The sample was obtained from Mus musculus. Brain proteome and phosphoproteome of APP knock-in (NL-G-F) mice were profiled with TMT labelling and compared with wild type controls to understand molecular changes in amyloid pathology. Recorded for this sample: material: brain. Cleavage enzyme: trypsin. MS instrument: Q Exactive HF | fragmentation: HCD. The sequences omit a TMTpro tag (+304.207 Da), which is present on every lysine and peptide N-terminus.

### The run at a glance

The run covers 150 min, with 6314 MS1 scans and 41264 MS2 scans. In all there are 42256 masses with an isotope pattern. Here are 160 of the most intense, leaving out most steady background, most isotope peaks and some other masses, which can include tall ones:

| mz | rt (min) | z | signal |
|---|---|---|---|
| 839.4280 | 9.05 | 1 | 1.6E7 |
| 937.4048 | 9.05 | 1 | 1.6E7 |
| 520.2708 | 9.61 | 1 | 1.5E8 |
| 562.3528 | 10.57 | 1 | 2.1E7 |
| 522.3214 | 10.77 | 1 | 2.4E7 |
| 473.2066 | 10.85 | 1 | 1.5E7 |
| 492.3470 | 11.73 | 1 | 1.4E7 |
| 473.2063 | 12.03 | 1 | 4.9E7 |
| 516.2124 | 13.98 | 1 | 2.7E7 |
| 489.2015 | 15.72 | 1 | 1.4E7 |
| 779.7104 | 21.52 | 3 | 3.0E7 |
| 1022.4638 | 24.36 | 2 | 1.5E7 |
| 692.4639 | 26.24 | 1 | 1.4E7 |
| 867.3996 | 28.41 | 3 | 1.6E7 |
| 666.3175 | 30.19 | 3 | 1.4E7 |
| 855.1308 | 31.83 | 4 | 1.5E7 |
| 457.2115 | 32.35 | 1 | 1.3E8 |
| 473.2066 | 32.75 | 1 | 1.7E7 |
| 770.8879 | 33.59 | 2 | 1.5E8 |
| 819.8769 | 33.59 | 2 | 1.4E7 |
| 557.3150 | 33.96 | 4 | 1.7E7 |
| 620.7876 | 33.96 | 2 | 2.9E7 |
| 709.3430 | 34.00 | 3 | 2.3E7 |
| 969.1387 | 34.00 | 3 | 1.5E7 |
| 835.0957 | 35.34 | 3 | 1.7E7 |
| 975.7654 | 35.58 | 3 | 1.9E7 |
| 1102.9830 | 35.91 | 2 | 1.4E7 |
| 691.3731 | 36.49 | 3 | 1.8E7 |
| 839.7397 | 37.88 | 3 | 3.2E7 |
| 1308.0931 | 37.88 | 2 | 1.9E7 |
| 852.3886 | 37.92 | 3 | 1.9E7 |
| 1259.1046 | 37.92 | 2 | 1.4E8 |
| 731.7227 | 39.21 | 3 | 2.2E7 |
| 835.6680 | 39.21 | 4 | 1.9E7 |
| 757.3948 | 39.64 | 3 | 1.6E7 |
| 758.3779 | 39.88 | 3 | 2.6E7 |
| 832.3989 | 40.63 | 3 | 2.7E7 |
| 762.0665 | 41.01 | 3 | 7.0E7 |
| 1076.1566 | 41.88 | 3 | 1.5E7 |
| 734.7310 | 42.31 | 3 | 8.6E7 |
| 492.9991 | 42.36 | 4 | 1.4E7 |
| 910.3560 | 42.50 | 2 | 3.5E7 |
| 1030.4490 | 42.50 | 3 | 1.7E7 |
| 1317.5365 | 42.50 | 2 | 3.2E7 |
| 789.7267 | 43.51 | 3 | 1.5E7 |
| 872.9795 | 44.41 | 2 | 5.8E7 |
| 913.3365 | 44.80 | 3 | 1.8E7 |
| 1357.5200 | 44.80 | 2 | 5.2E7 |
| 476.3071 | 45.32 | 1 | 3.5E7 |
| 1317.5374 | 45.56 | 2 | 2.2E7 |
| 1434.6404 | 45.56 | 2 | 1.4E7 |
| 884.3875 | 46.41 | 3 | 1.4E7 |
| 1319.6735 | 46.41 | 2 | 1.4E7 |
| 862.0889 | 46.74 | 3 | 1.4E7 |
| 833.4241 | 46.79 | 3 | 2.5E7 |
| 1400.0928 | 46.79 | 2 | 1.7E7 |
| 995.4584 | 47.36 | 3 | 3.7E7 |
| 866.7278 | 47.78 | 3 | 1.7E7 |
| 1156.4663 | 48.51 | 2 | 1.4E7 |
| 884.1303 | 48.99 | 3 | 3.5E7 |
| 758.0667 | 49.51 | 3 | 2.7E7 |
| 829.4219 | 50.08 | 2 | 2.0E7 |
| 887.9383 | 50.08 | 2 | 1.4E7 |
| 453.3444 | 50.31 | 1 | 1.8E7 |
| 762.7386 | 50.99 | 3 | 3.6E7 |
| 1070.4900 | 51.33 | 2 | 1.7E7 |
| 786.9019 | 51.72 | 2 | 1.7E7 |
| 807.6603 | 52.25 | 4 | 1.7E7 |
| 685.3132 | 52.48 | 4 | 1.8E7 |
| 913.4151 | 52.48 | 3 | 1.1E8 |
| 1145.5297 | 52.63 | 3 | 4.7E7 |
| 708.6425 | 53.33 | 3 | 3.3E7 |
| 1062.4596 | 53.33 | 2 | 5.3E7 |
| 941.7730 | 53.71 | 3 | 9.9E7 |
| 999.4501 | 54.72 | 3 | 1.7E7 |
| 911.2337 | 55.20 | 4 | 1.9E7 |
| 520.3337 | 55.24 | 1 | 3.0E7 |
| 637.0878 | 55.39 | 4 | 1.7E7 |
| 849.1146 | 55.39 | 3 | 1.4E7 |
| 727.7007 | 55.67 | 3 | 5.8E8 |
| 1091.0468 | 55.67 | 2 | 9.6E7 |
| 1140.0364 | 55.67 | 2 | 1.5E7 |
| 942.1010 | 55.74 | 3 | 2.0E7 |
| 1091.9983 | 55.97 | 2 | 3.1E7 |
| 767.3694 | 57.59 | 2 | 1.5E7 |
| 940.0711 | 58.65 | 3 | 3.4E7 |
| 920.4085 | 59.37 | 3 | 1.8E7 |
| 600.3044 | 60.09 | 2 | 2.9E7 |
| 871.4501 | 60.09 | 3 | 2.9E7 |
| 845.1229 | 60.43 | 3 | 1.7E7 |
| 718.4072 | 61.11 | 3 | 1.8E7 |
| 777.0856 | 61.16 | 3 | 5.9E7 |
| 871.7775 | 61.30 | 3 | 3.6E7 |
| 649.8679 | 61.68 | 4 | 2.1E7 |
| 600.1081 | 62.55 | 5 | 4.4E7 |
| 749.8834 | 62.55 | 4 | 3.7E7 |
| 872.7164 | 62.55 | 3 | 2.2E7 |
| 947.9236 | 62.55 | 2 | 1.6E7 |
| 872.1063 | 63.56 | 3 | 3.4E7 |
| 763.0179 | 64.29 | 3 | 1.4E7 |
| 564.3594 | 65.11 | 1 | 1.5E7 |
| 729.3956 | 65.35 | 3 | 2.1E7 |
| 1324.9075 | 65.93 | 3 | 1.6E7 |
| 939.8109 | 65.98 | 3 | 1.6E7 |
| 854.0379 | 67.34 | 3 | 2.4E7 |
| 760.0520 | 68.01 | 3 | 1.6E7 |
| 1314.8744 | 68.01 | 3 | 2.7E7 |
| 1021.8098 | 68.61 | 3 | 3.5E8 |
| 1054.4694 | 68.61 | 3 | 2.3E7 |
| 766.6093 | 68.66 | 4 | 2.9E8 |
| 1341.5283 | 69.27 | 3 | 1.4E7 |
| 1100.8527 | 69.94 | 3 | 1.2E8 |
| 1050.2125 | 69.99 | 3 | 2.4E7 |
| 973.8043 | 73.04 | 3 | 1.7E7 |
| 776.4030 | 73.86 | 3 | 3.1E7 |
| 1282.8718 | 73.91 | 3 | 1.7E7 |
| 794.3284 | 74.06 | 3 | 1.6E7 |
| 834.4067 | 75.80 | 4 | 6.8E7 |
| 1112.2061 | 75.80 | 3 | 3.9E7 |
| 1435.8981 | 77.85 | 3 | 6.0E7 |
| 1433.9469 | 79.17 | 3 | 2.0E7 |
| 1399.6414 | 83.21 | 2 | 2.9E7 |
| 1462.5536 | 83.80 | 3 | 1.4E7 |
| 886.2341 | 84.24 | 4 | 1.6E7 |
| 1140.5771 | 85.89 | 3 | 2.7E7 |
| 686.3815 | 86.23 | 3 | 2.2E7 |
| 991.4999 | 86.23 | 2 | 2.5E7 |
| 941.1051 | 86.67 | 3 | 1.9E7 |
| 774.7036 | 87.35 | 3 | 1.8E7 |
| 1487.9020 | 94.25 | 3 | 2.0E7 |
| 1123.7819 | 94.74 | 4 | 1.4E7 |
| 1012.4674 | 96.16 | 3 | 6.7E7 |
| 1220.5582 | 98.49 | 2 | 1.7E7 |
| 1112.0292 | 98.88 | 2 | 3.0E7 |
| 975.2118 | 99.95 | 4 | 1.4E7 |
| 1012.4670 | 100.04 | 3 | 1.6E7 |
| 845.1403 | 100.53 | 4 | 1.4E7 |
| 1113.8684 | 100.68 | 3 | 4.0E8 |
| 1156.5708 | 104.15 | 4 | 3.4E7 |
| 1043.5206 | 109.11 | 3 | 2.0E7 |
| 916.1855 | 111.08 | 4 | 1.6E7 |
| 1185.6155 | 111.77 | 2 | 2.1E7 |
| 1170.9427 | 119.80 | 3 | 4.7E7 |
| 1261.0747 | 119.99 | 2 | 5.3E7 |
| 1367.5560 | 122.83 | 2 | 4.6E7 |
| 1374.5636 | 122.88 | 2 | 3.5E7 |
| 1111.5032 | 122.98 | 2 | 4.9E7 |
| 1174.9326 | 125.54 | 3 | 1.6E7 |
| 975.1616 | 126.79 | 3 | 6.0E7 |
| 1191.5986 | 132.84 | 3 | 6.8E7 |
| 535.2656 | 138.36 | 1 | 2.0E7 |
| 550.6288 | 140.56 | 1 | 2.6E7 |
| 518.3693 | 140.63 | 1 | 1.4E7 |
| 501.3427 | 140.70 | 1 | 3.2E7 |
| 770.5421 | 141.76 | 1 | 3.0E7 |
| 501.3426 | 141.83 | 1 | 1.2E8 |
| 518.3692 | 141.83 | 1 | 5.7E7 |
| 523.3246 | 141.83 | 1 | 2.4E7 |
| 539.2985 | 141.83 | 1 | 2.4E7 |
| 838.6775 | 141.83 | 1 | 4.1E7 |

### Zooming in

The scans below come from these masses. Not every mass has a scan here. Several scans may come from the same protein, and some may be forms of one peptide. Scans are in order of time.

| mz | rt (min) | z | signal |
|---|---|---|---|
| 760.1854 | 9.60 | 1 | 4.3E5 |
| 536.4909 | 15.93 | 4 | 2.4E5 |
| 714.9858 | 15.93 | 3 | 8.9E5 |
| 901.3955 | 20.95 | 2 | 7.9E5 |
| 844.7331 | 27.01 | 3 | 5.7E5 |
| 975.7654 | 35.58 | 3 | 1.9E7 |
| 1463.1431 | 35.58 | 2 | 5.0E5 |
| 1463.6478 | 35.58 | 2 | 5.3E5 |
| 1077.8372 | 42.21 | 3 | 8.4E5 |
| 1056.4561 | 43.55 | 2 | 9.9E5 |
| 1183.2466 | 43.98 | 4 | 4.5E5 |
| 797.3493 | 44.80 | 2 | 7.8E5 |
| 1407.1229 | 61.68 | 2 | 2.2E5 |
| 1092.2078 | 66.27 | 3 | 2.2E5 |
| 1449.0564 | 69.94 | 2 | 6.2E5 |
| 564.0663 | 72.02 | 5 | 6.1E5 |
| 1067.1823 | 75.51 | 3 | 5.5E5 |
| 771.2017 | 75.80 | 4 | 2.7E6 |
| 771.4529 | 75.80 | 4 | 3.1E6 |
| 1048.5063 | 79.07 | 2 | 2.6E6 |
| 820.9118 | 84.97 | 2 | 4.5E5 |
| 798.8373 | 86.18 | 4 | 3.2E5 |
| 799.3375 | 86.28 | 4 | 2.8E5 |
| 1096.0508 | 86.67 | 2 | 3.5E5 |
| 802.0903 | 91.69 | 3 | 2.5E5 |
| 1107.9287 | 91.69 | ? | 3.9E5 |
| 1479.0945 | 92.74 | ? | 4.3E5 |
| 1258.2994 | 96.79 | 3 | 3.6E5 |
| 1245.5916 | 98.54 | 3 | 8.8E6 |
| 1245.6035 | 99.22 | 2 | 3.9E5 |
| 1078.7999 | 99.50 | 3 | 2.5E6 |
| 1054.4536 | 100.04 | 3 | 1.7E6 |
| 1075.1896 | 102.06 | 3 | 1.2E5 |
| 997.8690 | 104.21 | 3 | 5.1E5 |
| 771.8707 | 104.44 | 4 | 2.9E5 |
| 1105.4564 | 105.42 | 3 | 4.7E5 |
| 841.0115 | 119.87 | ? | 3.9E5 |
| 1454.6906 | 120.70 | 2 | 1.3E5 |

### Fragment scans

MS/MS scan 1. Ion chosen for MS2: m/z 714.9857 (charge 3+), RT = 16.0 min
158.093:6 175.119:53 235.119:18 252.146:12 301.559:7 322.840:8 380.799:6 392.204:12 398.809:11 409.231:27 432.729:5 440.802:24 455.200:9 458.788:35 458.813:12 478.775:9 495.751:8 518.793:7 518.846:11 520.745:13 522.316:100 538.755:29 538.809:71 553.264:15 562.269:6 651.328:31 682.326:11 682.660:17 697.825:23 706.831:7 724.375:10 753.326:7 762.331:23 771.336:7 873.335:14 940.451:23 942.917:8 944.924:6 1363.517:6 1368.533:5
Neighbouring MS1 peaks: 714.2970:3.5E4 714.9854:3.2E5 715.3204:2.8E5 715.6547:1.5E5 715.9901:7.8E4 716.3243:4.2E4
Top hit: GSSDGRGS[+79.9663]DSESDLPHR
Reliability: near certain, 98%
Peak annotations: 522.316 (y4); 175.119 (y1); 651.328 (b4); 409.231 (y3); 940.451 (y8); 762.331 (b13-H3PO4^2); 697.825 (y13-H3PO4^2); 235.119 (PH internal); 682.660 (parent-H3PO4^3+i); 553.264 (b9-H3PO4^2); 392.204 (y3-NH3); 682.326 (parent-H3PO4^3); 724.375 (y6); 495.751 (b8-H3PO4^2); 158.093 (y1-NH3); 432.729 (b6^2)

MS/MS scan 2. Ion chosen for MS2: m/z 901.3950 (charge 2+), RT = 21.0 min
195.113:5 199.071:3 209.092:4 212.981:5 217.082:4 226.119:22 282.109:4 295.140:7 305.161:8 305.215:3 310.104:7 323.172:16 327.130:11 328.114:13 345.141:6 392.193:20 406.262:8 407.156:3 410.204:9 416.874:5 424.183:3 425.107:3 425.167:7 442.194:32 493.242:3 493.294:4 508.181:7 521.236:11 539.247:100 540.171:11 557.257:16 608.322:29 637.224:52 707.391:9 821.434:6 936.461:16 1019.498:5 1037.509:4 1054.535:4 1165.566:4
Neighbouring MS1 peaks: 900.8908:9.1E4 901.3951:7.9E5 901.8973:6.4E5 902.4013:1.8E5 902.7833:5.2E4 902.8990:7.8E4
Top hit: TSDVNDTQPPQS[+79.9663]E
Reliability: near certain, 99%
Peak annotations: 539.247 (y5-H3PO4); 637.224 (y5); 442.194 (y4-H3PO4); 608.322 (b3); 226.119 (QP internal); 323.172 (QPP internal); 936.461 (b6); 540.171 (y4); 707.391 (b4); 406.262 (b1); 345.141 (y3-H3PO4); 821.434 (b5); 1019.498 (b7-H2O); 195.113 (PP internal); 1037.509 (b7); 1165.566 (b8); 217.082 (y2-H3PO4); 493.294 (b2); 425.107 (y3-H2O); 305.215 (intact tag)

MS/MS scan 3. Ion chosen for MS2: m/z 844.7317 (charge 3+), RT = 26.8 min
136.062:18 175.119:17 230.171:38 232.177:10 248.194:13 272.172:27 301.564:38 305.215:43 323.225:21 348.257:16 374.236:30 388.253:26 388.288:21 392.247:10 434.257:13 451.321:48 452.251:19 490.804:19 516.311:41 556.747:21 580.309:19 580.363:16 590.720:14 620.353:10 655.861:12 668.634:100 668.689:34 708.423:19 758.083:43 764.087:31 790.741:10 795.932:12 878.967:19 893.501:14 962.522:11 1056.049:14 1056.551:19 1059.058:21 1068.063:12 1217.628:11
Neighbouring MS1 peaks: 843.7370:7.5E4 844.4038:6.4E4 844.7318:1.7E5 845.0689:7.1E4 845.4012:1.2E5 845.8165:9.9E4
Top hit: M[+15.9949]QPQS[+79.9663]SGSLRS[+79.9663]NAGAEK
Reliability: long shot, 35%
Lower-ranked matches: M[+15.9949]QPQSS[+79.9663]GSLRS[+79.9663]NAGAEK [long shot, 25%]; M[+15.9949]QPQSSGS[+79.9663]LRS[+79.9663]NAGAEK [long shot, 10%]; M[+15.9949]QPQS[+79.9663]S[+79.9663]GSLRSNAGAEK [long shot, 5%]
Peak annotations (first sequence): 451.321 (y1); 305.215 (intact tag); 516.311 (b2-CH4SO); 708.423 (y4); 452.251 (b1); 580.309 (b2); 580.363 (y2); 893.501 (y6); 962.522 (y7-H3PO4)

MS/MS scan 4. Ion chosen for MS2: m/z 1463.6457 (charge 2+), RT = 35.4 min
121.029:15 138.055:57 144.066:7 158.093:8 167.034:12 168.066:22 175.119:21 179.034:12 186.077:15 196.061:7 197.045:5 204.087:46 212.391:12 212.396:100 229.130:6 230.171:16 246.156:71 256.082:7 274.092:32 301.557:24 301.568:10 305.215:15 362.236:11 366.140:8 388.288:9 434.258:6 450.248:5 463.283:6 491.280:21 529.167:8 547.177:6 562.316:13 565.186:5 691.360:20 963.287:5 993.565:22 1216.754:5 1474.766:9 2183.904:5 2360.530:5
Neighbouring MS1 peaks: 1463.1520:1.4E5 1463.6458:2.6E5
Top hit: GEAEQS[+79.9663]EEEGEEEDKAEDAR via the M+1 peak
Reliability: very likely, 90%
Peak annotations: 246.156 (y2); 993.565 (y6); 175.119 (y1); 491.280 (b2); 691.360 (b4); 305.215 (intact tag); 562.316 (b3); 362.236 (b1); 158.093 (y1-NH3); 463.283 (a2); 229.130 (y2-NH3)

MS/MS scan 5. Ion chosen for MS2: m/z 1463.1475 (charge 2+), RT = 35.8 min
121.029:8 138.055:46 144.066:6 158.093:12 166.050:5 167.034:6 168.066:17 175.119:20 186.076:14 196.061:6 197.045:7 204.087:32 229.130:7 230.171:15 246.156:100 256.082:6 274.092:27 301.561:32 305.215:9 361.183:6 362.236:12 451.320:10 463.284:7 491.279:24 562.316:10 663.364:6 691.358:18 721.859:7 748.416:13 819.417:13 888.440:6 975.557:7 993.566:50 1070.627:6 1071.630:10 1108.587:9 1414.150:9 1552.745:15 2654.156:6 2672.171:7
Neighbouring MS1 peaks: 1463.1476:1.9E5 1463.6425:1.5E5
Top hit: GEAEQS[+79.9663]EEEGEEEDKAEDAR
Reliability: near certain, 99%
Peak annotations: 246.156 (y2); 993.566 (y6); 491.279 (b2); 175.119 (y1); 691.358 (b4); 1552.745 (y11); 748.416 (EDKA internal); 819.417 (b5); 158.093 (y1-NH3); 362.236 (b1); 562.316 (b3); 1414.150 (parent-H3PO4^2); 1108.587 (y7); 305.215 (intact tag); 463.284 (a2); 229.130 (y2-NH3); 975.557 (y6-H2O); 888.440 (b6-H3PO4); 361.183 (y3); 663.364 (a4)

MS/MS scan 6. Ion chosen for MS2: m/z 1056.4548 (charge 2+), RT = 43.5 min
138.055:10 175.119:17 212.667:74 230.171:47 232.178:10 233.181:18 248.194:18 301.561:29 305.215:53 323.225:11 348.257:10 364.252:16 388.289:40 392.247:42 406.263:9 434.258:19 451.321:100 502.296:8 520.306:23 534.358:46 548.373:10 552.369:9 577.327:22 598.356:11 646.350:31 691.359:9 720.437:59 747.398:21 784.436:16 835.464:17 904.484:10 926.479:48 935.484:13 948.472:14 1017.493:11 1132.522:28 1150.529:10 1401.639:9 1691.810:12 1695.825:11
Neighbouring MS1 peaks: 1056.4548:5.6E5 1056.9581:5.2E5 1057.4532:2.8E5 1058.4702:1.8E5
Top hit: SQGS[+79.9663]TSNS[+79.9663]DWM[+15.9949]K
Reliability: toss-up, 55%
Lower-ranked matches: SQGST[+79.9663]SNS[+79.9663]DWM[+15.9949]K [long shot, 15%]; SQGSTS[+79.9663]NS[+79.9663]DWM[+15.9949]K [long shot, 15%]; SQGS[+79.9663]TS[+79.9663]NSDWM[+15.9949]K [long shot, 5%]
Peak annotations (first sequence): 451.321 (y1); 720.437 (y3-CH4SO); 305.215 (intact tag); 534.358 (y2-CH4SO); 392.247 (b1); 646.350 (b4-H3PO4); 520.306 (b2); 577.327 (b3); 747.398 (b5-H3PO4); 835.464 (y4-CH4SO); 364.252 (a1); 784.436 (y3); 948.472 (b7-H3PO4); 598.356 (y2); 502.296 (b2-H2O)

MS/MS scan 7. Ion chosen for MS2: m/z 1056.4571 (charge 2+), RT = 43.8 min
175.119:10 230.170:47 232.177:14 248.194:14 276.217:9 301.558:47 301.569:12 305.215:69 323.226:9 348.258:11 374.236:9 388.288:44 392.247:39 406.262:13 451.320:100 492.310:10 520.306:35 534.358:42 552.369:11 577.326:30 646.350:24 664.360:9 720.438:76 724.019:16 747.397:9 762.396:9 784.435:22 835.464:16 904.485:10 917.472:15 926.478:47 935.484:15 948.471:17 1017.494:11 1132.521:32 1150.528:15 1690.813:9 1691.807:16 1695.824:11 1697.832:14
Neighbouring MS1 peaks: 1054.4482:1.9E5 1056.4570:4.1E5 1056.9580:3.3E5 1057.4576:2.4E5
Top hit: SQGSTS[+79.9663]NS[+79.9663]DWM[+15.9949]K
Reliability: toss-up, 45%
Lower-ranked matches: SQGST[+79.9663]SNS[+79.9663]DWM[+15.9949]K [toss-up, 40%]; SQGST[+79.9663]S[+79.9663]NSDWM[+15.9949]K [long shot, 5%]
Peak annotations (first sequence): 451.320 (y1); 720.438 (y3-CH4SO); 305.215 (intact tag); 534.358 (y2-CH4SO); 392.247 (b1); 520.306 (b2); 577.326 (b3); 646.350 (b4-H2O); 784.435 (y3); 948.471 (b7-H3PO4); 835.464 (y4-CH4SO); 492.310 (a2); 747.397 (b5-H2O); 664.360 (b4)

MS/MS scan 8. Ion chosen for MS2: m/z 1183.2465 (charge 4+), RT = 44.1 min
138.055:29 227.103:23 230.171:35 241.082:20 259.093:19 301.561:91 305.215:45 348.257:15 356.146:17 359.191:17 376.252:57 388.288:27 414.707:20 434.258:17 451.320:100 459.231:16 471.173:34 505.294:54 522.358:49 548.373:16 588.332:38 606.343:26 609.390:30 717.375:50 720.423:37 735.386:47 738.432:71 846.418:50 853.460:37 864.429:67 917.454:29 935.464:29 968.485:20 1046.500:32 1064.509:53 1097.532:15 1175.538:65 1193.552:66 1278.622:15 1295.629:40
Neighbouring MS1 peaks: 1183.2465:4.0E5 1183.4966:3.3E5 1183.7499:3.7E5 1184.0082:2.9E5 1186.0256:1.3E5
Top hit: AETEEAEEPEEDGEDNAS[+79.9663]GSAS[+79.9663]KHS[+79.9663]PTEDDESAK
Reliability: long shot, 30%
Lower-ranked matches: AETEEAEEPEEDGEDNASGS[+79.9663]AS[+79.9663]KHS[+79.9663]PTEDDESAK [long shot, 25%]; AETEEAEEPEEDGEDNAS[+79.9663]GS[+79.9663]ASKHS[+79.9663]PTEDDESAK [long shot, 25%]; AETEEAEEPEEDGEDNAS[+79.9663]GS[+79.9663]AS[+79.9663]KHSPTEDDESAK [long shot, 5%]
Peak annotations (first sequence): 451.320 (y1); 738.432 (y4); 864.429 (b5); 1193.552 (b8); 1175.538 (b8-H2O); 376.252 (b1); 505.294 (b2); 1064.509 (b7); 717.375 (b4-H2O); 846.418 (b5-H2O); 522.358 (y2); 735.386 (b4); 305.215 (intact tag); 1295.629 (y9); 588.332 (b3-H2O); 720.423 (y4-H2O); 853.460 (y5); 471.173 (PEED internal); 1046.500 (b7-H2O); 609.390 (y3); 917.454 (b6-H2O); 935.464 (b6); 606.343 (b3); 227.103 (EP internal); 968.485 (y6); 241.082 (EE-H2O internal); 259.093 (EE internal); 356.146 (EEP internal); 1097.532 (y7); 348.257 (a1)

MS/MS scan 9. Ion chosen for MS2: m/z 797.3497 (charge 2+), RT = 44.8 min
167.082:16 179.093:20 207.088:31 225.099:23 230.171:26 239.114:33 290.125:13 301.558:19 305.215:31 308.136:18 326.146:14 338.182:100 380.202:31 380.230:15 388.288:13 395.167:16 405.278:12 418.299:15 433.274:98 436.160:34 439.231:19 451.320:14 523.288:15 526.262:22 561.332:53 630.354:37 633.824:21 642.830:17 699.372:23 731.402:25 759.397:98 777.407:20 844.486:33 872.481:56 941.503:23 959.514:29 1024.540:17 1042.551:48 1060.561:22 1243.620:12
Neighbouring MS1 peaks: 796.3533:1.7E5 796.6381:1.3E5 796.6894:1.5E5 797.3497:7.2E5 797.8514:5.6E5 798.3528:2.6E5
Top hit: QQS[+79.9663]EISTHS[+79.9663]I
Reliability: near certain, 99%
Peak annotations: 338.182 (y3-H3PO4); 759.397 (b4-H3PO4); 433.274 (b1); 872.481 (b5-H3PO4); 561.332 (b2); 630.354 (b3-H3PO4); 436.160 (y3); 239.114 (TH internal); 305.215 (intact tag); 959.514 (b6-H3PO4); 526.262 (y5-H3PO4); 1060.561 (b7-H3PO4); 439.231 (y4-H3PO4); 308.136 (STH-H2O internal); 326.146 (STH internal); 405.278 (a1)

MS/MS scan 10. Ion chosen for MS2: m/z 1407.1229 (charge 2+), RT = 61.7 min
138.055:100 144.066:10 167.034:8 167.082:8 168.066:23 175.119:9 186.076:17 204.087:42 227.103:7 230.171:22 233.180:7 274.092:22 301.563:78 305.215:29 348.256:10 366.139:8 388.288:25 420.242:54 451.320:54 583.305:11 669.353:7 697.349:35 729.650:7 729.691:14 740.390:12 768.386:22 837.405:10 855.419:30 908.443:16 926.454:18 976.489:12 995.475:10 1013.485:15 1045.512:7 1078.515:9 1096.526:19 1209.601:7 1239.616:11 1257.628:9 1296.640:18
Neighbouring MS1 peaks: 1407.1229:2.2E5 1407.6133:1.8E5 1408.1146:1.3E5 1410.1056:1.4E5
Top hit: DYNASASTIS[+79.9663]PPSS[+79.9663]M[+15.9949]EEDK
Reliability: long shot, 30%
Lower-ranked matches: DYNASASTIS[+79.9663]PPS[+79.9663]SM[+15.9949]EEDK [long shot, 25%]; DYNASAST[+79.9663]ISPPSS[+79.9663]M[+15.9949]EEDK [long shot, 15%]; DYNASAST[+79.9663]ISPPS[+79.9663]SM[+15.9949]EEDK [long shot, 10%]
Peak annotations (first sequence): 420.242 (b1); 451.320 (y1); 697.349 (b3); 855.419 (b5); 305.215 (intact tag); 768.386 (b4); 1096.526 (b8-H2O); 926.454 (b6); 1296.640 (b10-H3PO4); 908.443 (b6-H2O); 1013.485 (b7); 740.390 (a4); 583.305 (b2); 995.475 (b7-H2O); 837.405 (b5-H2O); 669.353 (a3); 1209.601 (b9-H2O)

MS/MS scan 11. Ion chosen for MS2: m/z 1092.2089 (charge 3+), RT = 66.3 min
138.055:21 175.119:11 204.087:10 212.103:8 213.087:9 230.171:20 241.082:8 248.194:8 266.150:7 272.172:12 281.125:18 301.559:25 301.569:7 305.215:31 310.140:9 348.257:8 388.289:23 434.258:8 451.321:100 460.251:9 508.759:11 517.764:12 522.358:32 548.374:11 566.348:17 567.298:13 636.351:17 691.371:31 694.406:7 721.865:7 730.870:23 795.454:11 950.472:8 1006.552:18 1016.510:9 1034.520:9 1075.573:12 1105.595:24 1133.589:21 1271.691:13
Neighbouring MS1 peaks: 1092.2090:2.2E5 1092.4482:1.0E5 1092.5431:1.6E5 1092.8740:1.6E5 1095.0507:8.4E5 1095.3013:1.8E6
Top hit: RDDGQASVPTEISGTSPVS[+79.9663]PNTQDK
Reliability: very likely, 90%
Peak annotations: 451.321 (y1); 305.215 (intact tag); 691.371 (b3); 1105.595 (a8); 730.870 (b11^2); 1133.589 (b8); 1006.552 (y6); 566.348 (y2); 636.351 (y9-H3PO4^2); 567.298 (b8^2); 1271.691 (y9-H3PO4); 517.764 (b7^2); 1075.573 (y7-H3PO4); 795.454 (y4); 508.759 (b7-H2O^2); 1034.520 (b7); 1016.510 (b7-H2O); 212.103 (PN internal); 694.406 (y3); 721.865 (b11-H2O^2)

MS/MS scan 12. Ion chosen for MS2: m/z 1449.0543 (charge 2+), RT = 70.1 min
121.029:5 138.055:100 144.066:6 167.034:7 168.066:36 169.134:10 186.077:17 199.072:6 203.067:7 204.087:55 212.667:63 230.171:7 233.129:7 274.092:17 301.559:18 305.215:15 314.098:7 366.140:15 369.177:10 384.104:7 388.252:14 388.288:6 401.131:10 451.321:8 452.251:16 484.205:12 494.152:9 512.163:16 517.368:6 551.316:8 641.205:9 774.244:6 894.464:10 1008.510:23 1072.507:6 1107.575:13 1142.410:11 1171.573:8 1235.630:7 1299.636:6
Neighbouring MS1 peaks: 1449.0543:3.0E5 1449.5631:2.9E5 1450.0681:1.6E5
Top hit: M[+15.9949]YTQNNVQPYPVGDDEES[+79.9663]ES[+79.9663]D
Reliability: toss-up, 45%
Lower-ranked matches: M[+15.9949]YTQNNVQPY[+79.9663]PVGDDEESES[+79.9663]D [long shot, 20%]; M[+15.9949]YTQNNVQPY[+79.9663]PVGDDEES[+79.9663]ESD [long shot, 15%]
Peak annotations (first sequence): 1008.510 (b6-CH4SO); 452.251 (b1); 305.215 (intact tag); 1107.575 (b7-CH4SO); 894.464 (b5-CH4SO); 1171.573 (b7); 551.316 (b2-CH4SO); 1235.630 (b8-CH4SO); 203.067 (y2-H3PO4); 1299.636 (b8); 1072.507 (b6)

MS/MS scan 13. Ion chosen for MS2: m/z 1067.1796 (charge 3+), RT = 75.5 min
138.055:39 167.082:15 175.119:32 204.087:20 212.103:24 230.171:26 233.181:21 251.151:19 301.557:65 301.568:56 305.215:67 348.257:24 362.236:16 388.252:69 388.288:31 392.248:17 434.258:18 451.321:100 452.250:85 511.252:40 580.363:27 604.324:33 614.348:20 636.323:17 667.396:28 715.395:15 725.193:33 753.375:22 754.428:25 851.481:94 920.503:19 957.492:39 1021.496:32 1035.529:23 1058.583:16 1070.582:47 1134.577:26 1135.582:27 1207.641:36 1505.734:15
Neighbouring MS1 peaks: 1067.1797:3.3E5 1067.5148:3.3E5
Top hit: M[+15.9949]PETNQLHLPNPSSQADS[+79.9663]PSSEK via the M+1 peak
Reliability: near certain, 99%
Peak annotations: 451.321 (y1); 851.481 (y5); 452.250 (b1); 305.215 (intact tag); 1070.582 (b7-CH4SO); 957.492 (b6-CH4SO); 1207.641 (b8-CH4SO); 1021.496 (b6); 667.396 (y3); 580.363 (y2); 1135.582 (b7+i); 1134.577 (b7); 754.428 (y4); 1035.529 (y7-H3PO4); 753.375 (y12-H3PO4^2); 614.348 (b3-CH4SO); 920.503 (y6-H3PO4); 636.323 (b8^2); 1505.734 (y12-H3PO4); 715.395 (b4-CH4SO)

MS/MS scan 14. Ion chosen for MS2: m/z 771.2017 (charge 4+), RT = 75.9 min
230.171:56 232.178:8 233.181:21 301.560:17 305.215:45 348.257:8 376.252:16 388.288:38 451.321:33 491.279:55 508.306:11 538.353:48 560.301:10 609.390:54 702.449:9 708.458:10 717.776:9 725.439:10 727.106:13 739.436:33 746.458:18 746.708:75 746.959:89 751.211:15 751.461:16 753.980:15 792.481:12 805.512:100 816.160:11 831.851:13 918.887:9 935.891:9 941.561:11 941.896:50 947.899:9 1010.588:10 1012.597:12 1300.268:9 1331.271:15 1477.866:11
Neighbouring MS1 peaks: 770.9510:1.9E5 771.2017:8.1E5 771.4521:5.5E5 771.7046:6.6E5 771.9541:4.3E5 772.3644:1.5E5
Top hit: ADS[+79.9663]RESLKPATKPVASK
Reliability: likely, 75%
Lower-ranked matches: ADSRES[+79.9663]LKPATKPVASK [long shot, 25%]
Peak annotations (first sequence): 805.512 (y5); 746.959 (parent-H3PO4^4+i); 746.708 (parent-H3PO4^4); 491.279 (b2); 609.390 (y3); 538.353 (y2); 305.215 (intact tag); 739.436 (b8-H3PO4^2); 451.321 (y1); 376.252 (b1); 753.980 (y9^2); 1477.866 (b8-H3PO4); 560.301 (b3-H3PO4); 708.458 (y4); 702.449 (KPAT internal); 348.257 (a1)

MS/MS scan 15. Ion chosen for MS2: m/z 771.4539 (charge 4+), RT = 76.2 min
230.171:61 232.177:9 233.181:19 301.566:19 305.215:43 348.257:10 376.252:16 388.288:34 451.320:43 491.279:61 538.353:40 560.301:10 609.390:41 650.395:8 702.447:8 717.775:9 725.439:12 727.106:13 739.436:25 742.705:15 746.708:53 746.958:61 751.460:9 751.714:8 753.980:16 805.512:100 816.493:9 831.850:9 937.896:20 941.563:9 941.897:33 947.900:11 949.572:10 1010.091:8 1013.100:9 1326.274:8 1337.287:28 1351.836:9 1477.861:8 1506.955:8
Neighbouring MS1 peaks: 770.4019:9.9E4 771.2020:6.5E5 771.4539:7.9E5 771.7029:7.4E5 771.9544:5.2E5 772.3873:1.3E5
Top hit: ADS[+79.9663]RESLKPATKPVASK via the M+1 peak
Reliability: likely, 75%
Lower-ranked matches: ADSRES[+79.9663]LKPATKPVASK via the M+1 peak [long shot, 25%]
Peak annotations (first sequence): 805.512 (y5); 491.279 (b2); 746.958 (parent-H3PO4^4+i); 746.708 (parent-H3PO4^4); 451.320 (y1); 305.215 (intact tag); 609.390 (y3); 538.353 (y2); 739.436 (b8-H3PO4^2); 753.980 (y9^2); 376.252 (b1); 560.301 (b3-H3PO4); 348.257 (a1); 1506.955 (y9); 702.447 (KPAT internal); 1477.861 (b8-H3PO4)

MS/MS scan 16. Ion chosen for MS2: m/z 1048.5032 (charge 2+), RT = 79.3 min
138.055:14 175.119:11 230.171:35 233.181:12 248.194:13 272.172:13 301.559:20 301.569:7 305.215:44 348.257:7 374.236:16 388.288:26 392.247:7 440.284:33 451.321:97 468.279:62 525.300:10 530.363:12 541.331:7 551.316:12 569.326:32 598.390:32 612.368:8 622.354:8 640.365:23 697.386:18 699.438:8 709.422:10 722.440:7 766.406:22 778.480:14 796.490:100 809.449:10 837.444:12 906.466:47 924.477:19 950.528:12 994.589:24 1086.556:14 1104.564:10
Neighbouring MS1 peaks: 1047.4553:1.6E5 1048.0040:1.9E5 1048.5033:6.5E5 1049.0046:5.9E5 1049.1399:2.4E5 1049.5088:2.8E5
Top hit: YTAGS[+79.9663]AS[+79.9663]PTPTFK
Reliability: toss-up, 40%
Lower-ranked matches: YTAGSAS[+79.9663]PT[+79.9663]PTFK [long shot, 35%]; YTAGS[+79.9663]ASPT[+79.9663]PTFK [long shot, 20%]
Peak annotations (first sequence): 796.490 (y4); 451.321 (y1); 468.279 (b1); 305.215 (intact tag); 440.284 (a1); 569.326 (b2); 598.390 (y2); 994.589 (y6); 640.365 (b3); 766.406 (b5-H3PO4); 697.386 (b4); 778.480 (y4-H2O); 551.316 (b2-H2O); 837.444 (b6-H3PO4); 612.368 (a3); 699.438 (y3); 622.354 (b3-H2O); 541.331 (a2)

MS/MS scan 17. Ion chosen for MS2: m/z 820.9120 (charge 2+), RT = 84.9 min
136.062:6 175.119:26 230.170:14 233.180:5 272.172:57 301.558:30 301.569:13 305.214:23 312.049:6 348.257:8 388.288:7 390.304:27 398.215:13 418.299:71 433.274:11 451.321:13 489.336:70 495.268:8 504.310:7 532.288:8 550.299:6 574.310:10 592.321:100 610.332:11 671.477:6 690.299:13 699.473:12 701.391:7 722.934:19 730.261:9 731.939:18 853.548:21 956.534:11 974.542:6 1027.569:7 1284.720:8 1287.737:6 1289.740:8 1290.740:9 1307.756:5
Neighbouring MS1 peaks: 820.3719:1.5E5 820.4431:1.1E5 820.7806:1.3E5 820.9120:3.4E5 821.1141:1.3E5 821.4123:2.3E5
Top hit: LAPLAT[+79.9663]PPGS[+79.9663]PR
Reliability: near certain, 99%
Peak annotations: 592.321 (y6-H3PO4); 418.299 (b1); 489.336 (b2); 272.172 (y2); 390.304 (a1); 175.119 (y1); 305.214 (intact tag); 853.548 (b6-H3PO4); 690.299 (y6); 398.215 (y4-H3PO4); 699.473 (b4); 495.268 (y5-H3PO4); 671.477 (a4)

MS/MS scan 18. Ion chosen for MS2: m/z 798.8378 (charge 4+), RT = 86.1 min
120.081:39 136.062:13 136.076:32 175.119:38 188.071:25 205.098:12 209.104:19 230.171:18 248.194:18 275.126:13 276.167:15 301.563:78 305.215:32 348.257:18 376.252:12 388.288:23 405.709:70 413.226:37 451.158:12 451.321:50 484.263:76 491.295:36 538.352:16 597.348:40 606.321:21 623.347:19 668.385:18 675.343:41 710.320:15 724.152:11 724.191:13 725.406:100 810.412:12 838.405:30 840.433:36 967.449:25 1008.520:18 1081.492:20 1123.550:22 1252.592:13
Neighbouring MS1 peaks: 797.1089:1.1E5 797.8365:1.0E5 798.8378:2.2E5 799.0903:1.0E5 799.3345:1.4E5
Top hit: WDS[+79.9663]YENFNQHHEDS[+79.9663]VDGALAHTR
Reliability: near certain, 99%
Peak annotations: 725.406 (y7); 484.263 (y4); 675.343 (b3-H3PO4); 597.348 (y5); 120.081 (Imm-F); 175.119 (y1); 413.226 (y3); 840.433 (y8); 491.295 (b1); 305.215 (intact tag); 136.076 (Imm-Y); 838.405 (b4-H3PO4); 967.449 (b5-H3PO4); 1123.550 (y11-H3PO4); 606.321 (b2); 1081.492 (b6-H3PO4); 209.104 (AH internal); 668.385 (y6); 1008.520 (y10-H3PO4); 276.167 (y2); 1252.592 (y12-H3PO4); 275.126 (HH internal)

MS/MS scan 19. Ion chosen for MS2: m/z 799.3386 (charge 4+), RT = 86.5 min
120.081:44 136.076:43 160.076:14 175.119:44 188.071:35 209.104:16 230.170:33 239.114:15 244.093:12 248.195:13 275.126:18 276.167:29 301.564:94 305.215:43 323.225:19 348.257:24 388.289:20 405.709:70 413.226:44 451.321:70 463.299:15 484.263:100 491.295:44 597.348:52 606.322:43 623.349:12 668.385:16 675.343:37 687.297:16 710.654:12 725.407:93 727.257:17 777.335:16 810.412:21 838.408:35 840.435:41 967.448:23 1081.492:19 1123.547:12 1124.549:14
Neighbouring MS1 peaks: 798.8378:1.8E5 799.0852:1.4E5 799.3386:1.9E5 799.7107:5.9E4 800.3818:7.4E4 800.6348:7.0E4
Top hit: WDS[+79.9663]YENFNQHHEDS[+79.9663]VDGALAHTR via the M+2 peak
Reliability: near certain, 99%
Peak annotations: 484.263 (y4); 725.407 (y7); 597.348 (y5); 175.119 (y1); 413.226 (y3); 491.295 (b1); 120.081 (Imm-F); 305.215 (intact tag); 606.322 (b2); 136.076 (Imm-Y); 840.435 (y8); 675.343 (b3-H3PO4); 838.408 (b4-H3PO4); 276.167 (y2); 967.448 (b5-H3PO4); 1081.492 (b6-H3PO4); 275.126 (HH internal); 209.104 (AH internal); 668.385 (y6); 463.299 (a1); 239.114 (HT internal); 1124.549 (y11-H3PO4+i); 244.093 (EN internal); 1123.547 (y11-H3PO4)

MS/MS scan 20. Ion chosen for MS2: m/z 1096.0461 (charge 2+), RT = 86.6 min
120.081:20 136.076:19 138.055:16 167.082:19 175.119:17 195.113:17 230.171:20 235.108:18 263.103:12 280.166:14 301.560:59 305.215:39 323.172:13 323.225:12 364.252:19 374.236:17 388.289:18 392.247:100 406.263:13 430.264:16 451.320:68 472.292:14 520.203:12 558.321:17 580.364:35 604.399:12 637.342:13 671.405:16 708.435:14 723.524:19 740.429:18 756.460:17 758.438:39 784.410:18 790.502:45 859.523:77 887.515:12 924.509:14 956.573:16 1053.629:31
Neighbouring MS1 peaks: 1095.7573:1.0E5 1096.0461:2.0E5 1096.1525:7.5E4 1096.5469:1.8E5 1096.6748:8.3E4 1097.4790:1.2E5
Top hit: SPSLS[+79.9663]PSPPS[+79.9663]PIEK
Reliability: toss-up, 45%
Lower-ranked matches: SPS[+79.9663]LSPSPPS[+79.9663]PIEK [long shot, 35%]; S[+79.9663]PSLSPSPPS[+79.9663]PIEK [long shot, 10%]
Peak annotations (first sequence): 392.247 (b1); 859.523 (y5-H3PO4); 451.320 (y1); 790.502 (y4); 758.438 (b5-H3PO4); 305.215 (intact tag); 580.364 (y2); 1053.629 (y7-H3PO4); 364.252 (a1); 558.321 (b3-H2O); 195.113 (PP internal); 671.405 (b4-H2O); 956.573 (y6-H3PO4)

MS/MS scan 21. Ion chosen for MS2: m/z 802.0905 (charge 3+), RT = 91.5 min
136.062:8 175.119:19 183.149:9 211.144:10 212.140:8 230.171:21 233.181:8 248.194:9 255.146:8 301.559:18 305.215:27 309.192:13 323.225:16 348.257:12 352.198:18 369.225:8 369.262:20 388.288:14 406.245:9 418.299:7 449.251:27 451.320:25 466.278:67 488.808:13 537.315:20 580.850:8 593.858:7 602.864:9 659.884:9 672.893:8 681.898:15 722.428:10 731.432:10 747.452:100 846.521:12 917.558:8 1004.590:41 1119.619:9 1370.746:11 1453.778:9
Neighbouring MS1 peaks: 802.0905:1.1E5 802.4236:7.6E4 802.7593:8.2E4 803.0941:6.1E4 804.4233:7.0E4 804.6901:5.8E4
Top hit: KTS[+79.9663]S[+79.9663]LDSAVPIAPPPR
Reliability: toss-up, 55%
Lower-ranked matches: KT[+79.9663]S[+79.9663]SLDSAVPIAPPPR [long shot, 20%]; KT[+79.9663]SS[+79.9663]LDSAVPIAPPPR [long shot, 20%]
Peak annotations (first sequence): 747.452 (y7); 466.278 (y4); 1004.590 (y10); 449.251 (y4-NH3); 305.215 (intact tag); 537.315 (y5); 369.262 (b1^2); 175.119 (y1); 352.198 (y3-NH3); 846.521 (y8); 211.144 (PI internal); 1119.619 (y11); 183.149 (PI-CO internal); 369.225 (y3); 255.146 (y2-NH3); 917.558 (y9)

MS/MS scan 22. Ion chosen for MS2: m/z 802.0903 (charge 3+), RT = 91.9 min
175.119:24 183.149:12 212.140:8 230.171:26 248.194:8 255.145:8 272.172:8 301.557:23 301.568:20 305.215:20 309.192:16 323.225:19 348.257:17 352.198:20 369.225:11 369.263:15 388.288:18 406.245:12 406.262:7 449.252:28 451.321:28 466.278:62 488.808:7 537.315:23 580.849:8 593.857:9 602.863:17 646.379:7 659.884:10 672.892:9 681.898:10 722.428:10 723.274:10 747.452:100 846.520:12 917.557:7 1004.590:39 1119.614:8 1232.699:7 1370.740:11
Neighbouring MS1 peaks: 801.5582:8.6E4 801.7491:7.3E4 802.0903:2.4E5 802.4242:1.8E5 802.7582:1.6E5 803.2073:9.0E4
Top hit: KTS[+79.9663]S[+79.9663]LDSAVPIAPPPR
Reliability: toss-up, 50%
Lower-ranked matches: KT[+79.9663]SS[+79.9663]LDSAVPIAPPPR [long shot, 25%]; KT[+79.9663]S[+79.9663]SLDSAVPIAPPPR [long shot, 20%]
Peak annotations (first sequence): 747.452 (y7); 466.278 (y4); 1004.590 (y10); 449.252 (y4-NH3); 175.119 (y1); 537.315 (y5); 305.215 (intact tag); 352.198 (y3-NH3); 369.263 (b1^2); 846.520 (y8); 369.225 (y3); 255.145 (y2-NH3); 1119.614 (y11); 272.172 (y2); 1232.699 (y12); 917.557 (y9)

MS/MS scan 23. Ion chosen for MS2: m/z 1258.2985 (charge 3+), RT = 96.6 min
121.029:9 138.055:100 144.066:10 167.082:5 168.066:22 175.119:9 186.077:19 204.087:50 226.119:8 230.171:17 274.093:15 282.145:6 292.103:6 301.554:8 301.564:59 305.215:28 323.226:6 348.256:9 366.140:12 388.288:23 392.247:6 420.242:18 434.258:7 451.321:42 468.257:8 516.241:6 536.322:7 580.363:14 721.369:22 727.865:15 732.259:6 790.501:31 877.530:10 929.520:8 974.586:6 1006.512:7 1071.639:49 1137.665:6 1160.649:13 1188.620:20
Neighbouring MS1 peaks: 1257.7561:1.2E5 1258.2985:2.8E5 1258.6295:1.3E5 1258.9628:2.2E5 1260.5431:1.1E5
Top hit: DVSDERLS[+79.9663]PAKS[+79.9663]PSLSPS[+79.9663]PPSPIEK
Reliability: long shot, 30%
Lower-ranked matches: DVSDERLS[+79.9663]PAKSPSLS[+79.9663]PS[+79.9663]PPSPIEK [long shot, 25%]; DVSDERLS[+79.9663]PAKSPS[+79.9663]LSPS[+79.9663]PPSPIEK [long shot, 10%]; DVSDERLSPAKS[+79.9663]PSLS[+79.9663]PS[+79.9663]PPSPIEK [long shot, 5%]
Peak annotations (first sequence): 1071.639 (y7); 451.321 (y1); 790.501 (y4); 305.215 (intact tag); 721.369 (b4); 1188.620 (b8-H3PO4); 420.242 (b1); 580.363 (y2); 877.530 (y5); 536.322 (y7^2); 1006.512 (b6); 392.247 (a1); 974.586 (y6); 282.145 (PPS internal)

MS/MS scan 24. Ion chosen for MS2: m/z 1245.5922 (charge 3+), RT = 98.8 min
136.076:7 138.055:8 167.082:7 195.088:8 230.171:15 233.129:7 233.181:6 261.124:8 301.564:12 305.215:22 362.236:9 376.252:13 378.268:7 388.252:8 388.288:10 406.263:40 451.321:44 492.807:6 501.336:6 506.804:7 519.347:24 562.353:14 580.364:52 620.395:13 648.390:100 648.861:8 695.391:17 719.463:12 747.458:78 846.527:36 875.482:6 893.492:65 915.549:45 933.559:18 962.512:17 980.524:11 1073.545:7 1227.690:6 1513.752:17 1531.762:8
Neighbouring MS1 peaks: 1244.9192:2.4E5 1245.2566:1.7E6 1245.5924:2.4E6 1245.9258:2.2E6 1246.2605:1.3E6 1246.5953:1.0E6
Top hit: TLEVVSPSQSVTGSAGHT[+79.9663]PYYQS[+79.9663]PTDEK via the M+1 peak
Reliability: long shot, 30%
Lower-ranked matches: TLEVVSPS[+79.9663]QSVTGSAGHTPYYQS[+79.9663]PTDEK via the M+1 peak [long shot, 15%]; TLEVVSPS[+79.9663]QSVTGSAGHT[+79.9663]PYYQSPTDEK via the M+1 peak [long shot, 5%]; TLEVVSPSQS[+79.9663]VTGSAGHTPYYQS[+79.9663]PTDEK via the M+1 peak [long shot, 5%]
Peak annotations (first sequence): 648.390 (b3); 747.458 (b4); 893.492 (y5); 580.364 (y2); 915.549 (b6-H2O); 451.321 (y1); 406.263 (b1); 846.527 (b5); 519.347 (b2); 305.215 (intact tag); 933.559 (b6); 962.512 (y6-H3PO4); 695.391 (y3); 1513.752 (y10-H3PO4); 562.353 (y2-H2O); 620.395 (a3); 719.463 (a4); 195.088 (GH internal); 261.124 (PY internal); 378.268 (a1); 233.129 (PY-CO internal); 136.076 (Imm-Y); 501.336 (b2-H2O); 875.482 (y5-H2O); 1227.690 (b9-H2O)

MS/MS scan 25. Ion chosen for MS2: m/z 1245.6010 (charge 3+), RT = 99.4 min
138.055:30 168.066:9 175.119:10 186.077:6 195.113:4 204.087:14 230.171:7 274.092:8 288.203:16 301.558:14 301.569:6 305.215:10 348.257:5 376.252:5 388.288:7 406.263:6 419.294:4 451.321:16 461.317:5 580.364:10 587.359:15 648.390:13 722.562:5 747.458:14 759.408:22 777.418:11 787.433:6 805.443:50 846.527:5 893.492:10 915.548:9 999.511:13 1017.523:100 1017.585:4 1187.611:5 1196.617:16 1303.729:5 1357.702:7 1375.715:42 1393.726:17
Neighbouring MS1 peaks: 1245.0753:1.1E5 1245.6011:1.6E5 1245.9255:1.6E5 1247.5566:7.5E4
Top hit: TLEVVS[+79.9663]PSQSVTGSAGHTPYYQS[+79.9663]PTDEK via the M+1 peak
Reliability: long shot, 35%
Lower-ranked matches: TLEVVS[+79.9663]PSQSVTGSAGHT[+79.9663]PYYQSPTDEK via the M+1 peak [long shot, 20%]; TLEVVS[+79.9663]PSQSVTGSAGHTPY[+79.9663]YQSPTDEK via the M+1 peak [long shot, 5%]
Peak annotations (first sequence): 451.321 (y1); 747.458 (b4); 648.390 (b3); 305.215 (intact tag); 580.364 (y2); 893.492 (y5); 915.548 (b6-H3PO4); 406.263 (b1); 846.527 (b5)

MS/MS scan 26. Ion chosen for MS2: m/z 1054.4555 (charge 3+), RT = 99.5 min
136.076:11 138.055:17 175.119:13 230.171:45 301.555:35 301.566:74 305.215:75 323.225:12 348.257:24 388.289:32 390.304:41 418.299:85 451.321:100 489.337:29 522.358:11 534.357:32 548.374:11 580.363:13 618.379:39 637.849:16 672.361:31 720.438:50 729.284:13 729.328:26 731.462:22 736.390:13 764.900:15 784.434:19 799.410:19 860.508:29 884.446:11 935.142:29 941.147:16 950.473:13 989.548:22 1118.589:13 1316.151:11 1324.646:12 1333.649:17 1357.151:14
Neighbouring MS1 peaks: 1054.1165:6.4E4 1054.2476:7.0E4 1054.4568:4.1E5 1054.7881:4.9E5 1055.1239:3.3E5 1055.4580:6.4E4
Top hit: IAELEEERS[+79.9663]QGSTS[+79.9663]NS[+79.9663]DWM[+15.9949]K
Reliability: long shot, 30%
Lower-ranked matches: IAELEEERS[+79.9663]QGST[+79.9663]SNS[+79.9663]DWM[+15.9949]K [long shot, 15%]; IAELEEERS[+79.9663]QGS[+79.9663]TSNS[+79.9663]DWM[+15.9949]K [long shot, 15%]; IAELEEERS[+79.9663]QGST[+79.9663]S[+79.9663]NSDWM[+15.9949]K [long shot, 15%]
Peak annotations (first sequence): 451.321 (y1); 418.299 (b1); 305.215 (intact tag); 720.438 (y3-CH4SO); 390.304 (a1); 618.379 (b3); 534.357 (y2-CH4SO); 672.361 (b9-H3PO4^2); 860.508 (b5); 489.337 (b2); 731.462 (b4); 989.548 (b6); 784.434 (y3); 637.849 (b8^2); 764.900 (b11-H3PO4^2); 736.390 (b10-H3PO4^2); 1118.589 (b7)

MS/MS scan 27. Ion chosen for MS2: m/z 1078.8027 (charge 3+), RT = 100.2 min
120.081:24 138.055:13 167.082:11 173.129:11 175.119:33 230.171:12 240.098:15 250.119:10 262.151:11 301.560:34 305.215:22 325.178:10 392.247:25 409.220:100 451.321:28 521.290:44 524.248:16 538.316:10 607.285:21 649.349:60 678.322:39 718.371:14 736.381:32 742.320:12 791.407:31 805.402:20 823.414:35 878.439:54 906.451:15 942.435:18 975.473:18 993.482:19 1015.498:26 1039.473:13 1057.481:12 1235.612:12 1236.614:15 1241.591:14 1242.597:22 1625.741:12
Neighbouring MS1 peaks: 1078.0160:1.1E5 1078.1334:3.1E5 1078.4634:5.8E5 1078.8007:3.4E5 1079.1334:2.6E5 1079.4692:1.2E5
Top hit: SEQSSMS[+79.9663]IEFGQESPEHSFAMDFSR
Reliability: toss-up, 55%
Lower-ranked matches: SEQSSMSIEFGQESPEHS[+79.9663]FAMDFSR [long shot, 20%]; SEQSSMSIEFGQES[+79.9663]PEHSFAMDFSR [long shot, 10%]
Peak annotations (first sequence): 409.220 (y3); 649.349 (b3); 521.290 (b2); 823.414 (b5); 175.119 (y1); 736.381 (b4); 392.247 (b1); 120.081 (Imm-F); 305.215 (intact tag); 805.402 (b5-H2O); 524.248 (y4); 718.371 (b4-H2O); 262.151 (y2)

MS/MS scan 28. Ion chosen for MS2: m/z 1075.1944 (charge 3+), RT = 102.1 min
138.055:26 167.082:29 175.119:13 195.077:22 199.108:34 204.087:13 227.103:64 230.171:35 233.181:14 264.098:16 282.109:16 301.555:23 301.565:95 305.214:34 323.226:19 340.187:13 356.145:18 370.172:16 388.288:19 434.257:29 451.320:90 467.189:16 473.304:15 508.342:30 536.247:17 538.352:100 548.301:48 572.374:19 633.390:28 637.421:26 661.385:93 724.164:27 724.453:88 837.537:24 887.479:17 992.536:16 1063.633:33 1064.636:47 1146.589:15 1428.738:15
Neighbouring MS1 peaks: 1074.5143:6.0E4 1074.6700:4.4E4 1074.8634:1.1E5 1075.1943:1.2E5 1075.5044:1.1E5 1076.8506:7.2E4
Top hit: EGGLPEEQS[+79.9663]LTPS[+79.9663]PSANPEISVSK via the M+2 peak
Reliability: long shot, 25%
Lower-ranked matches: EGGLPEEQSLT[+79.9663]PS[+79.9663]PSANPEISVSK via the M+2 peak [long shot, 25%]; EGGLPEEQS[+79.9663]LT[+79.9663]PSPSANPEISVSK via the M+2 peak [long shot, 20%]; EGGLPEEQS[+79.9663]LTPSPS[+79.9663]ANPEISVSK via the M+2 peak [long shot, 5%]
Peak annotations (first sequence): 538.352 (y2); 661.385 (b4); 451.320 (y1); 724.453 (y4); 227.103 (PE internal); 548.301 (b3); 1064.636 (y7+i); 199.108 (TP internal); 305.214 (intact tag); 1063.633 (y7); 434.257 (b1); 633.390 (a4); 637.421 (y3); 837.537 (y5); 356.145 (PEE internal); 887.479 (b6); 370.172 (PSAN internal); 340.187 (LPE internal)

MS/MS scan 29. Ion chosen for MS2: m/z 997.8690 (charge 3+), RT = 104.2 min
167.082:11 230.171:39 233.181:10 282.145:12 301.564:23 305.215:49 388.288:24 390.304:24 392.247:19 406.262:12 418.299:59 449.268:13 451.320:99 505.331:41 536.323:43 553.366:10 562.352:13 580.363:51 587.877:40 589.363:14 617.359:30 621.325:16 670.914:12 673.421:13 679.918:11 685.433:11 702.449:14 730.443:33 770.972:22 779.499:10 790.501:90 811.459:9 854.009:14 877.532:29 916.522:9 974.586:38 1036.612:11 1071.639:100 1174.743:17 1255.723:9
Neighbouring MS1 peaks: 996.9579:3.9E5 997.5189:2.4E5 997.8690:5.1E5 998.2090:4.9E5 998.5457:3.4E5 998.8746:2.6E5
Top hit: LSPAKS[+79.9663]PSLS[+79.9663]PSPPSPIEK
Reliability: likely, 75%
Lower-ranked matches: LSPAKS[+79.9663]PSLSPS[+79.9663]PPSPIEK [long shot, 10%]
Peak annotations (first sequence): 1071.639 (y7); 451.320 (y1); 790.501 (y4); 418.299 (b1); 580.363 (y2); 305.215 (intact tag); 536.323 (y7^2); 505.331 (b2); 587.877 (b6-H3PO4^2); 974.586 (y6); 877.532 (y5); 390.304 (a1); 1174.743 (b6-H3PO4); 621.325 (PPSPIE internal); 562.352 (y2-H2O); 673.421 (b4); 282.145 (PSP internal); 679.918 (b8-H3PO4^2); 553.366 (b5^2); 811.459 (y13-H3PO4^2); 1255.723 (y9)

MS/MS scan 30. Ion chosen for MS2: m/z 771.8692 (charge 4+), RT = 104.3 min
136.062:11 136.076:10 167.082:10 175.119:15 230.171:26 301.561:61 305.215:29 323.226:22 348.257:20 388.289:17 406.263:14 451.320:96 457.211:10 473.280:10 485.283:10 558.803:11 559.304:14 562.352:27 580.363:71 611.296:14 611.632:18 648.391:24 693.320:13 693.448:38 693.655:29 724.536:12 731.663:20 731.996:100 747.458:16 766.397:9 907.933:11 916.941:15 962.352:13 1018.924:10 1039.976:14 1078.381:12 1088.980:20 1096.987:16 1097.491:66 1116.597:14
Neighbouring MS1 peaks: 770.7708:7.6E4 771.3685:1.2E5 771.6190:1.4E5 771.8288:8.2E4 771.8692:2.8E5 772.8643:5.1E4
Top hit: RESVVS[+79.9663]GDDRAEEDMDDVLEK via the M+2 peak
Reliability: toss-up, 60%
Lower-ranked matches: RES[+79.9663]VVSGDDRAEEDMDDVLEK via the M+2 peak [long shot, 25%]
Peak annotations (first sequence): 451.320 (y1); 580.363 (y2); 1097.491 (b17-H3PO4^2+i); 693.448 (y3); 305.215 (intact tag); 562.352 (a2); 1096.987 (b17-H3PO4^2); 559.304 (b8-H3PO4^2+i); 1116.597 (b8-H3PO4); 907.933 (b13^2); 558.803 (b8-H3PO4^2)

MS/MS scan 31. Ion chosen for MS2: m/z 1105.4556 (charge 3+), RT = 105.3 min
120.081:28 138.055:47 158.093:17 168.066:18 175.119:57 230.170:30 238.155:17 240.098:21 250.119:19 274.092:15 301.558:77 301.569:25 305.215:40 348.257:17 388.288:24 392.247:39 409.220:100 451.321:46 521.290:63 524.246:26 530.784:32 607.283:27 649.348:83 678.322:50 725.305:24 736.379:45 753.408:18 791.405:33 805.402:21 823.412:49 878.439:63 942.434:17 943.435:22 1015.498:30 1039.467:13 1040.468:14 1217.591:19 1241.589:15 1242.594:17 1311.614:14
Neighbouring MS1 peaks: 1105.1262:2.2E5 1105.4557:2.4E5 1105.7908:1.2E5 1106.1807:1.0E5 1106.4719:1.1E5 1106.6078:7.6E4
Top hit: SEQSSMS[+79.9663]IEFGQESPEHS[+79.9663]FAMDFSR
Reliability: toss-up, 45%
Lower-ranked matches: SEQSSMS[+79.9663]IEFGQES[+79.9663]PEHSFAMDFSR [long shot, 35%]; SEQSSMSIEFGQES[+79.9663]PEHS[+79.9663]FAMDFSR [long shot, 5%]
Peak annotations (first sequence): 409.220 (y3); 649.348 (b3); 521.290 (b2); 175.119 (y1); 823.412 (b5); 736.379 (b4); 305.215 (intact tag); 392.247 (b1); 120.081 (Imm-F); 524.246 (y4); 805.402 (b5-H2O); 158.093 (y1-NH3)

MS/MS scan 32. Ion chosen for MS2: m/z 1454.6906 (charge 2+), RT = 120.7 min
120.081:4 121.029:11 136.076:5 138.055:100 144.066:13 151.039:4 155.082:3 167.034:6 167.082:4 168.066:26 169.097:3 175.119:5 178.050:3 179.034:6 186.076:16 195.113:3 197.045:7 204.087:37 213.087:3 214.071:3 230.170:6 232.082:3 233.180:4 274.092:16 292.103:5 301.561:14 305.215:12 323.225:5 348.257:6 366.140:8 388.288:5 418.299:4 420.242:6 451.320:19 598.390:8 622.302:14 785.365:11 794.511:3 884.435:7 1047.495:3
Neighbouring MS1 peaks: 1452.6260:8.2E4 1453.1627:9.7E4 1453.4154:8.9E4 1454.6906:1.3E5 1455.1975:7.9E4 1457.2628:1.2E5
Top hit: DSDYVYPSLES[+79.9663]DEDNPVFK via the M+1 peak
Reliability: toss-up, 60%
Lower-ranked matches: DSDYVYPS[+79.9663]LESDEDNPVFK via the M+1 peak [long shot, 20%]; DSDYVY[+79.9663]PSLESDEDNPVFK via the M+1 peak [long shot, 5%]
Peak annotations (first sequence): 451.320 (y1); 622.302 (b3); 305.215 (intact tag); 785.365 (b4); 598.390 (y2); 884.435 (b5); 420.242 (b1); 136.076 (Imm-Y); 120.081 (Imm-F); 794.511 (y4); 1047.495 (b6)

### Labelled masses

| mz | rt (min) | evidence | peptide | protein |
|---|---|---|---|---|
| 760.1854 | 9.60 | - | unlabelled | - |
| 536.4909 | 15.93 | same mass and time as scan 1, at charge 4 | GSSDGRGS[+79.9663]DSESDLPHR | Limch1 |
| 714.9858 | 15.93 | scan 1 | GSSDGRGS[+79.9663]DSESDLPHR | Limch1 |
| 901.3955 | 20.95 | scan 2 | TSDVNDTQPPQS[+79.9663]E | Myh10 |
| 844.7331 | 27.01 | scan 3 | M[+15.9949]QPQS[+79.9663]SGSLRS[+79.9663]NAGAEK (only a guess) | Bltp1, if the peptide is right |
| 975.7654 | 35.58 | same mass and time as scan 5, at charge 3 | GEAEQS[+79.9663]EEEGEEEDKAEDAR | Map1b |
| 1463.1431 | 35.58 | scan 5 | GEAEQS[+79.9663]EEEGEEEDKAEDAR | Map1b |
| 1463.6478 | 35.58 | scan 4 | GEAEQS[+79.9663]EEEGEEEDKAEDAR via the M+1 peak | Map1b |
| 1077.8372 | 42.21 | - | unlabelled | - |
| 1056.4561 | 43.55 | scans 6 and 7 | SQGS[+79.9663]TSNS[+79.9663]DWM[+15.9949]K (site uncertain) | Map1b |
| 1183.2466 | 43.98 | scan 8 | AETEEAEEPEEDGEDNAS[+79.9663]GSAS[+79.9663]KHS[+79.9663]PTEDDESAK (site uncertain) | Map1b |
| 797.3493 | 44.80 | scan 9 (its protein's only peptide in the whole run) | QQS[+79.9663]EISTHS[+79.9663]I | Rasa3 (rests on one peptide) |
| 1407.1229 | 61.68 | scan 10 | DYNASASTIS[+79.9663]PPSS[+79.9663]M[+15.9949]EEDK (site uncertain) | Map1b |
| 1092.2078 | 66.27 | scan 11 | RDDGQASVPTEISGTSPVS[+79.9663]PNTQDK | Bltp1 |
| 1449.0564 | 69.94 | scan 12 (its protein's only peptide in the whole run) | M[+15.9949]YTQNNVQPYPVGDDEES[+79.9663]ES[+79.9663]D (only a guess) | Slc18a2, if the peptide is right (rests on one peptide) |
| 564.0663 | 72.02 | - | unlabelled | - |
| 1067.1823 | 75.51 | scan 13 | M[+15.9949]PETNQLHLPNPSSQADS[+79.9663]PSSEK via the M+1 peak | Limch1 |
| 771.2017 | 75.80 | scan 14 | ADS[+79.9663]RESLKPATKPVASK (site uncertain) | Map1b |
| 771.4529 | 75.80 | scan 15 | ADS[+79.9663]RESLKPATKPVASK via the M+1 peak (site uncertain) | Map1b |
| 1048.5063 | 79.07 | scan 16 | YTAGS[+79.9663]AS[+79.9663]PTPTFK (site uncertain) | Bltp1 |
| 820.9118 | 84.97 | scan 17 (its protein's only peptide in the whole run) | LAPLAT[+79.9663]PPGS[+79.9663]PR | Kcnc3 (rests on one peptide) |
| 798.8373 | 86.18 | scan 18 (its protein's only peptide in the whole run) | WDS[+79.9663]YENFNQHHEDS[+79.9663]VDGALAHTR | Tns2 (rests on one peptide) |
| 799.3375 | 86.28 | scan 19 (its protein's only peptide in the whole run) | WDS[+79.9663]YENFNQHHEDS[+79.9663]VDGALAHTR via the M+2 peak | Tns2 (rests on one peptide) |
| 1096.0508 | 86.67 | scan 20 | SPSLS[+79.9663]PSPPS[+79.9663]PIEK (site uncertain) | Map1b |
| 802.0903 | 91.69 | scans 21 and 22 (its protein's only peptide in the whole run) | KTS[+79.9663]S[+79.9663]LDSAVPIAPPPR (site uncertain) | Sh3rf1 (rests on one peptide) |
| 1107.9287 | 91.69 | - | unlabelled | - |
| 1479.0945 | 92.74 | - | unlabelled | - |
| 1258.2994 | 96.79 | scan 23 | DVSDERLS[+79.9663]PAKS[+79.9663]PSLSPS[+79.9663]PPSPIEK (only a guess) | Map1b, if the peptide is right |
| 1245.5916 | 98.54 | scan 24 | TLEVVSPSQSVTGSAGHT[+79.9663]PYYQS[+79.9663]PTDEK via the M+1 peak (only a guess) | Map1b, if the peptide is right |
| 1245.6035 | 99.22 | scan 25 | TLEVVS[+79.9663]PSQSVTGSAGHTPYYQS[+79.9663]PTDEK via the M+1 peak (only a guess) | Map1b, if the peptide is right |
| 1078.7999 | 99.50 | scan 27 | SEQSSMS[+79.9663]IEFGQESPEHSFAMDFSR (site uncertain) | a variant or close relative of Map1b |
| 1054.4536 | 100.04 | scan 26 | IAELEEERS[+79.9663]QGSTS[+79.9663]NS[+79.9663]DWM[+15.9949]K (only a guess) | Map1b, if the peptide is right |
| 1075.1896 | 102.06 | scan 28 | EGGLPEEQS[+79.9663]LTPS[+79.9663]PSANPEISVSK via the M+2 peak (only a guess) | Limch1, if the peptide is right |
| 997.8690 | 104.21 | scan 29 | LSPAKS[+79.9663]PSLS[+79.9663]PSPPSPIEK (site uncertain) | Map1b |
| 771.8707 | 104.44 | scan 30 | RESVVS[+79.9663]GDDRAEEDMDDVLEK via the M+2 peak (site uncertain) | Map1b |
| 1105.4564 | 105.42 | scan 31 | SEQSSMS[+79.9663]IEFGQESPEHS[+79.9663]FAMDFSR (site uncertain) | a variant or close relative of Map1b |
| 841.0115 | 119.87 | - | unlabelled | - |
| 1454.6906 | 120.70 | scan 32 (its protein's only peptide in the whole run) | DSDYVYPSLES[+79.9663]DEDNPVFK via the M+1 peak (site uncertain) | Phf2 (rests on one peptide) |

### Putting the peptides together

- Scans 1 and 13: 2 peptides of LIM and calponin homology domains-containing protein 1 (Limch1, Q3UH68). These scans cover residues 224-240 and 734-756 of its 1057 residues. Scan 28 may belong here too.
- Scans 4, 5, 6, 7, 8, 10, 14, 15, 20, 27, 29, 30 and 31: 9 peptides of Microtubule-associated protein 1B (Map1b, P14873) or of its close relatives. Scans 23, 24, 25 and 26 may belong here too.
- Scans 11 and 16: 2 peptides of Bridge-like lipid transfer protein family member 1 (Bltp1, A2AAE1). These scans cover residues 1272-1296 and 2597-2609 of its 5005 residues. Scan 3 may belong here too.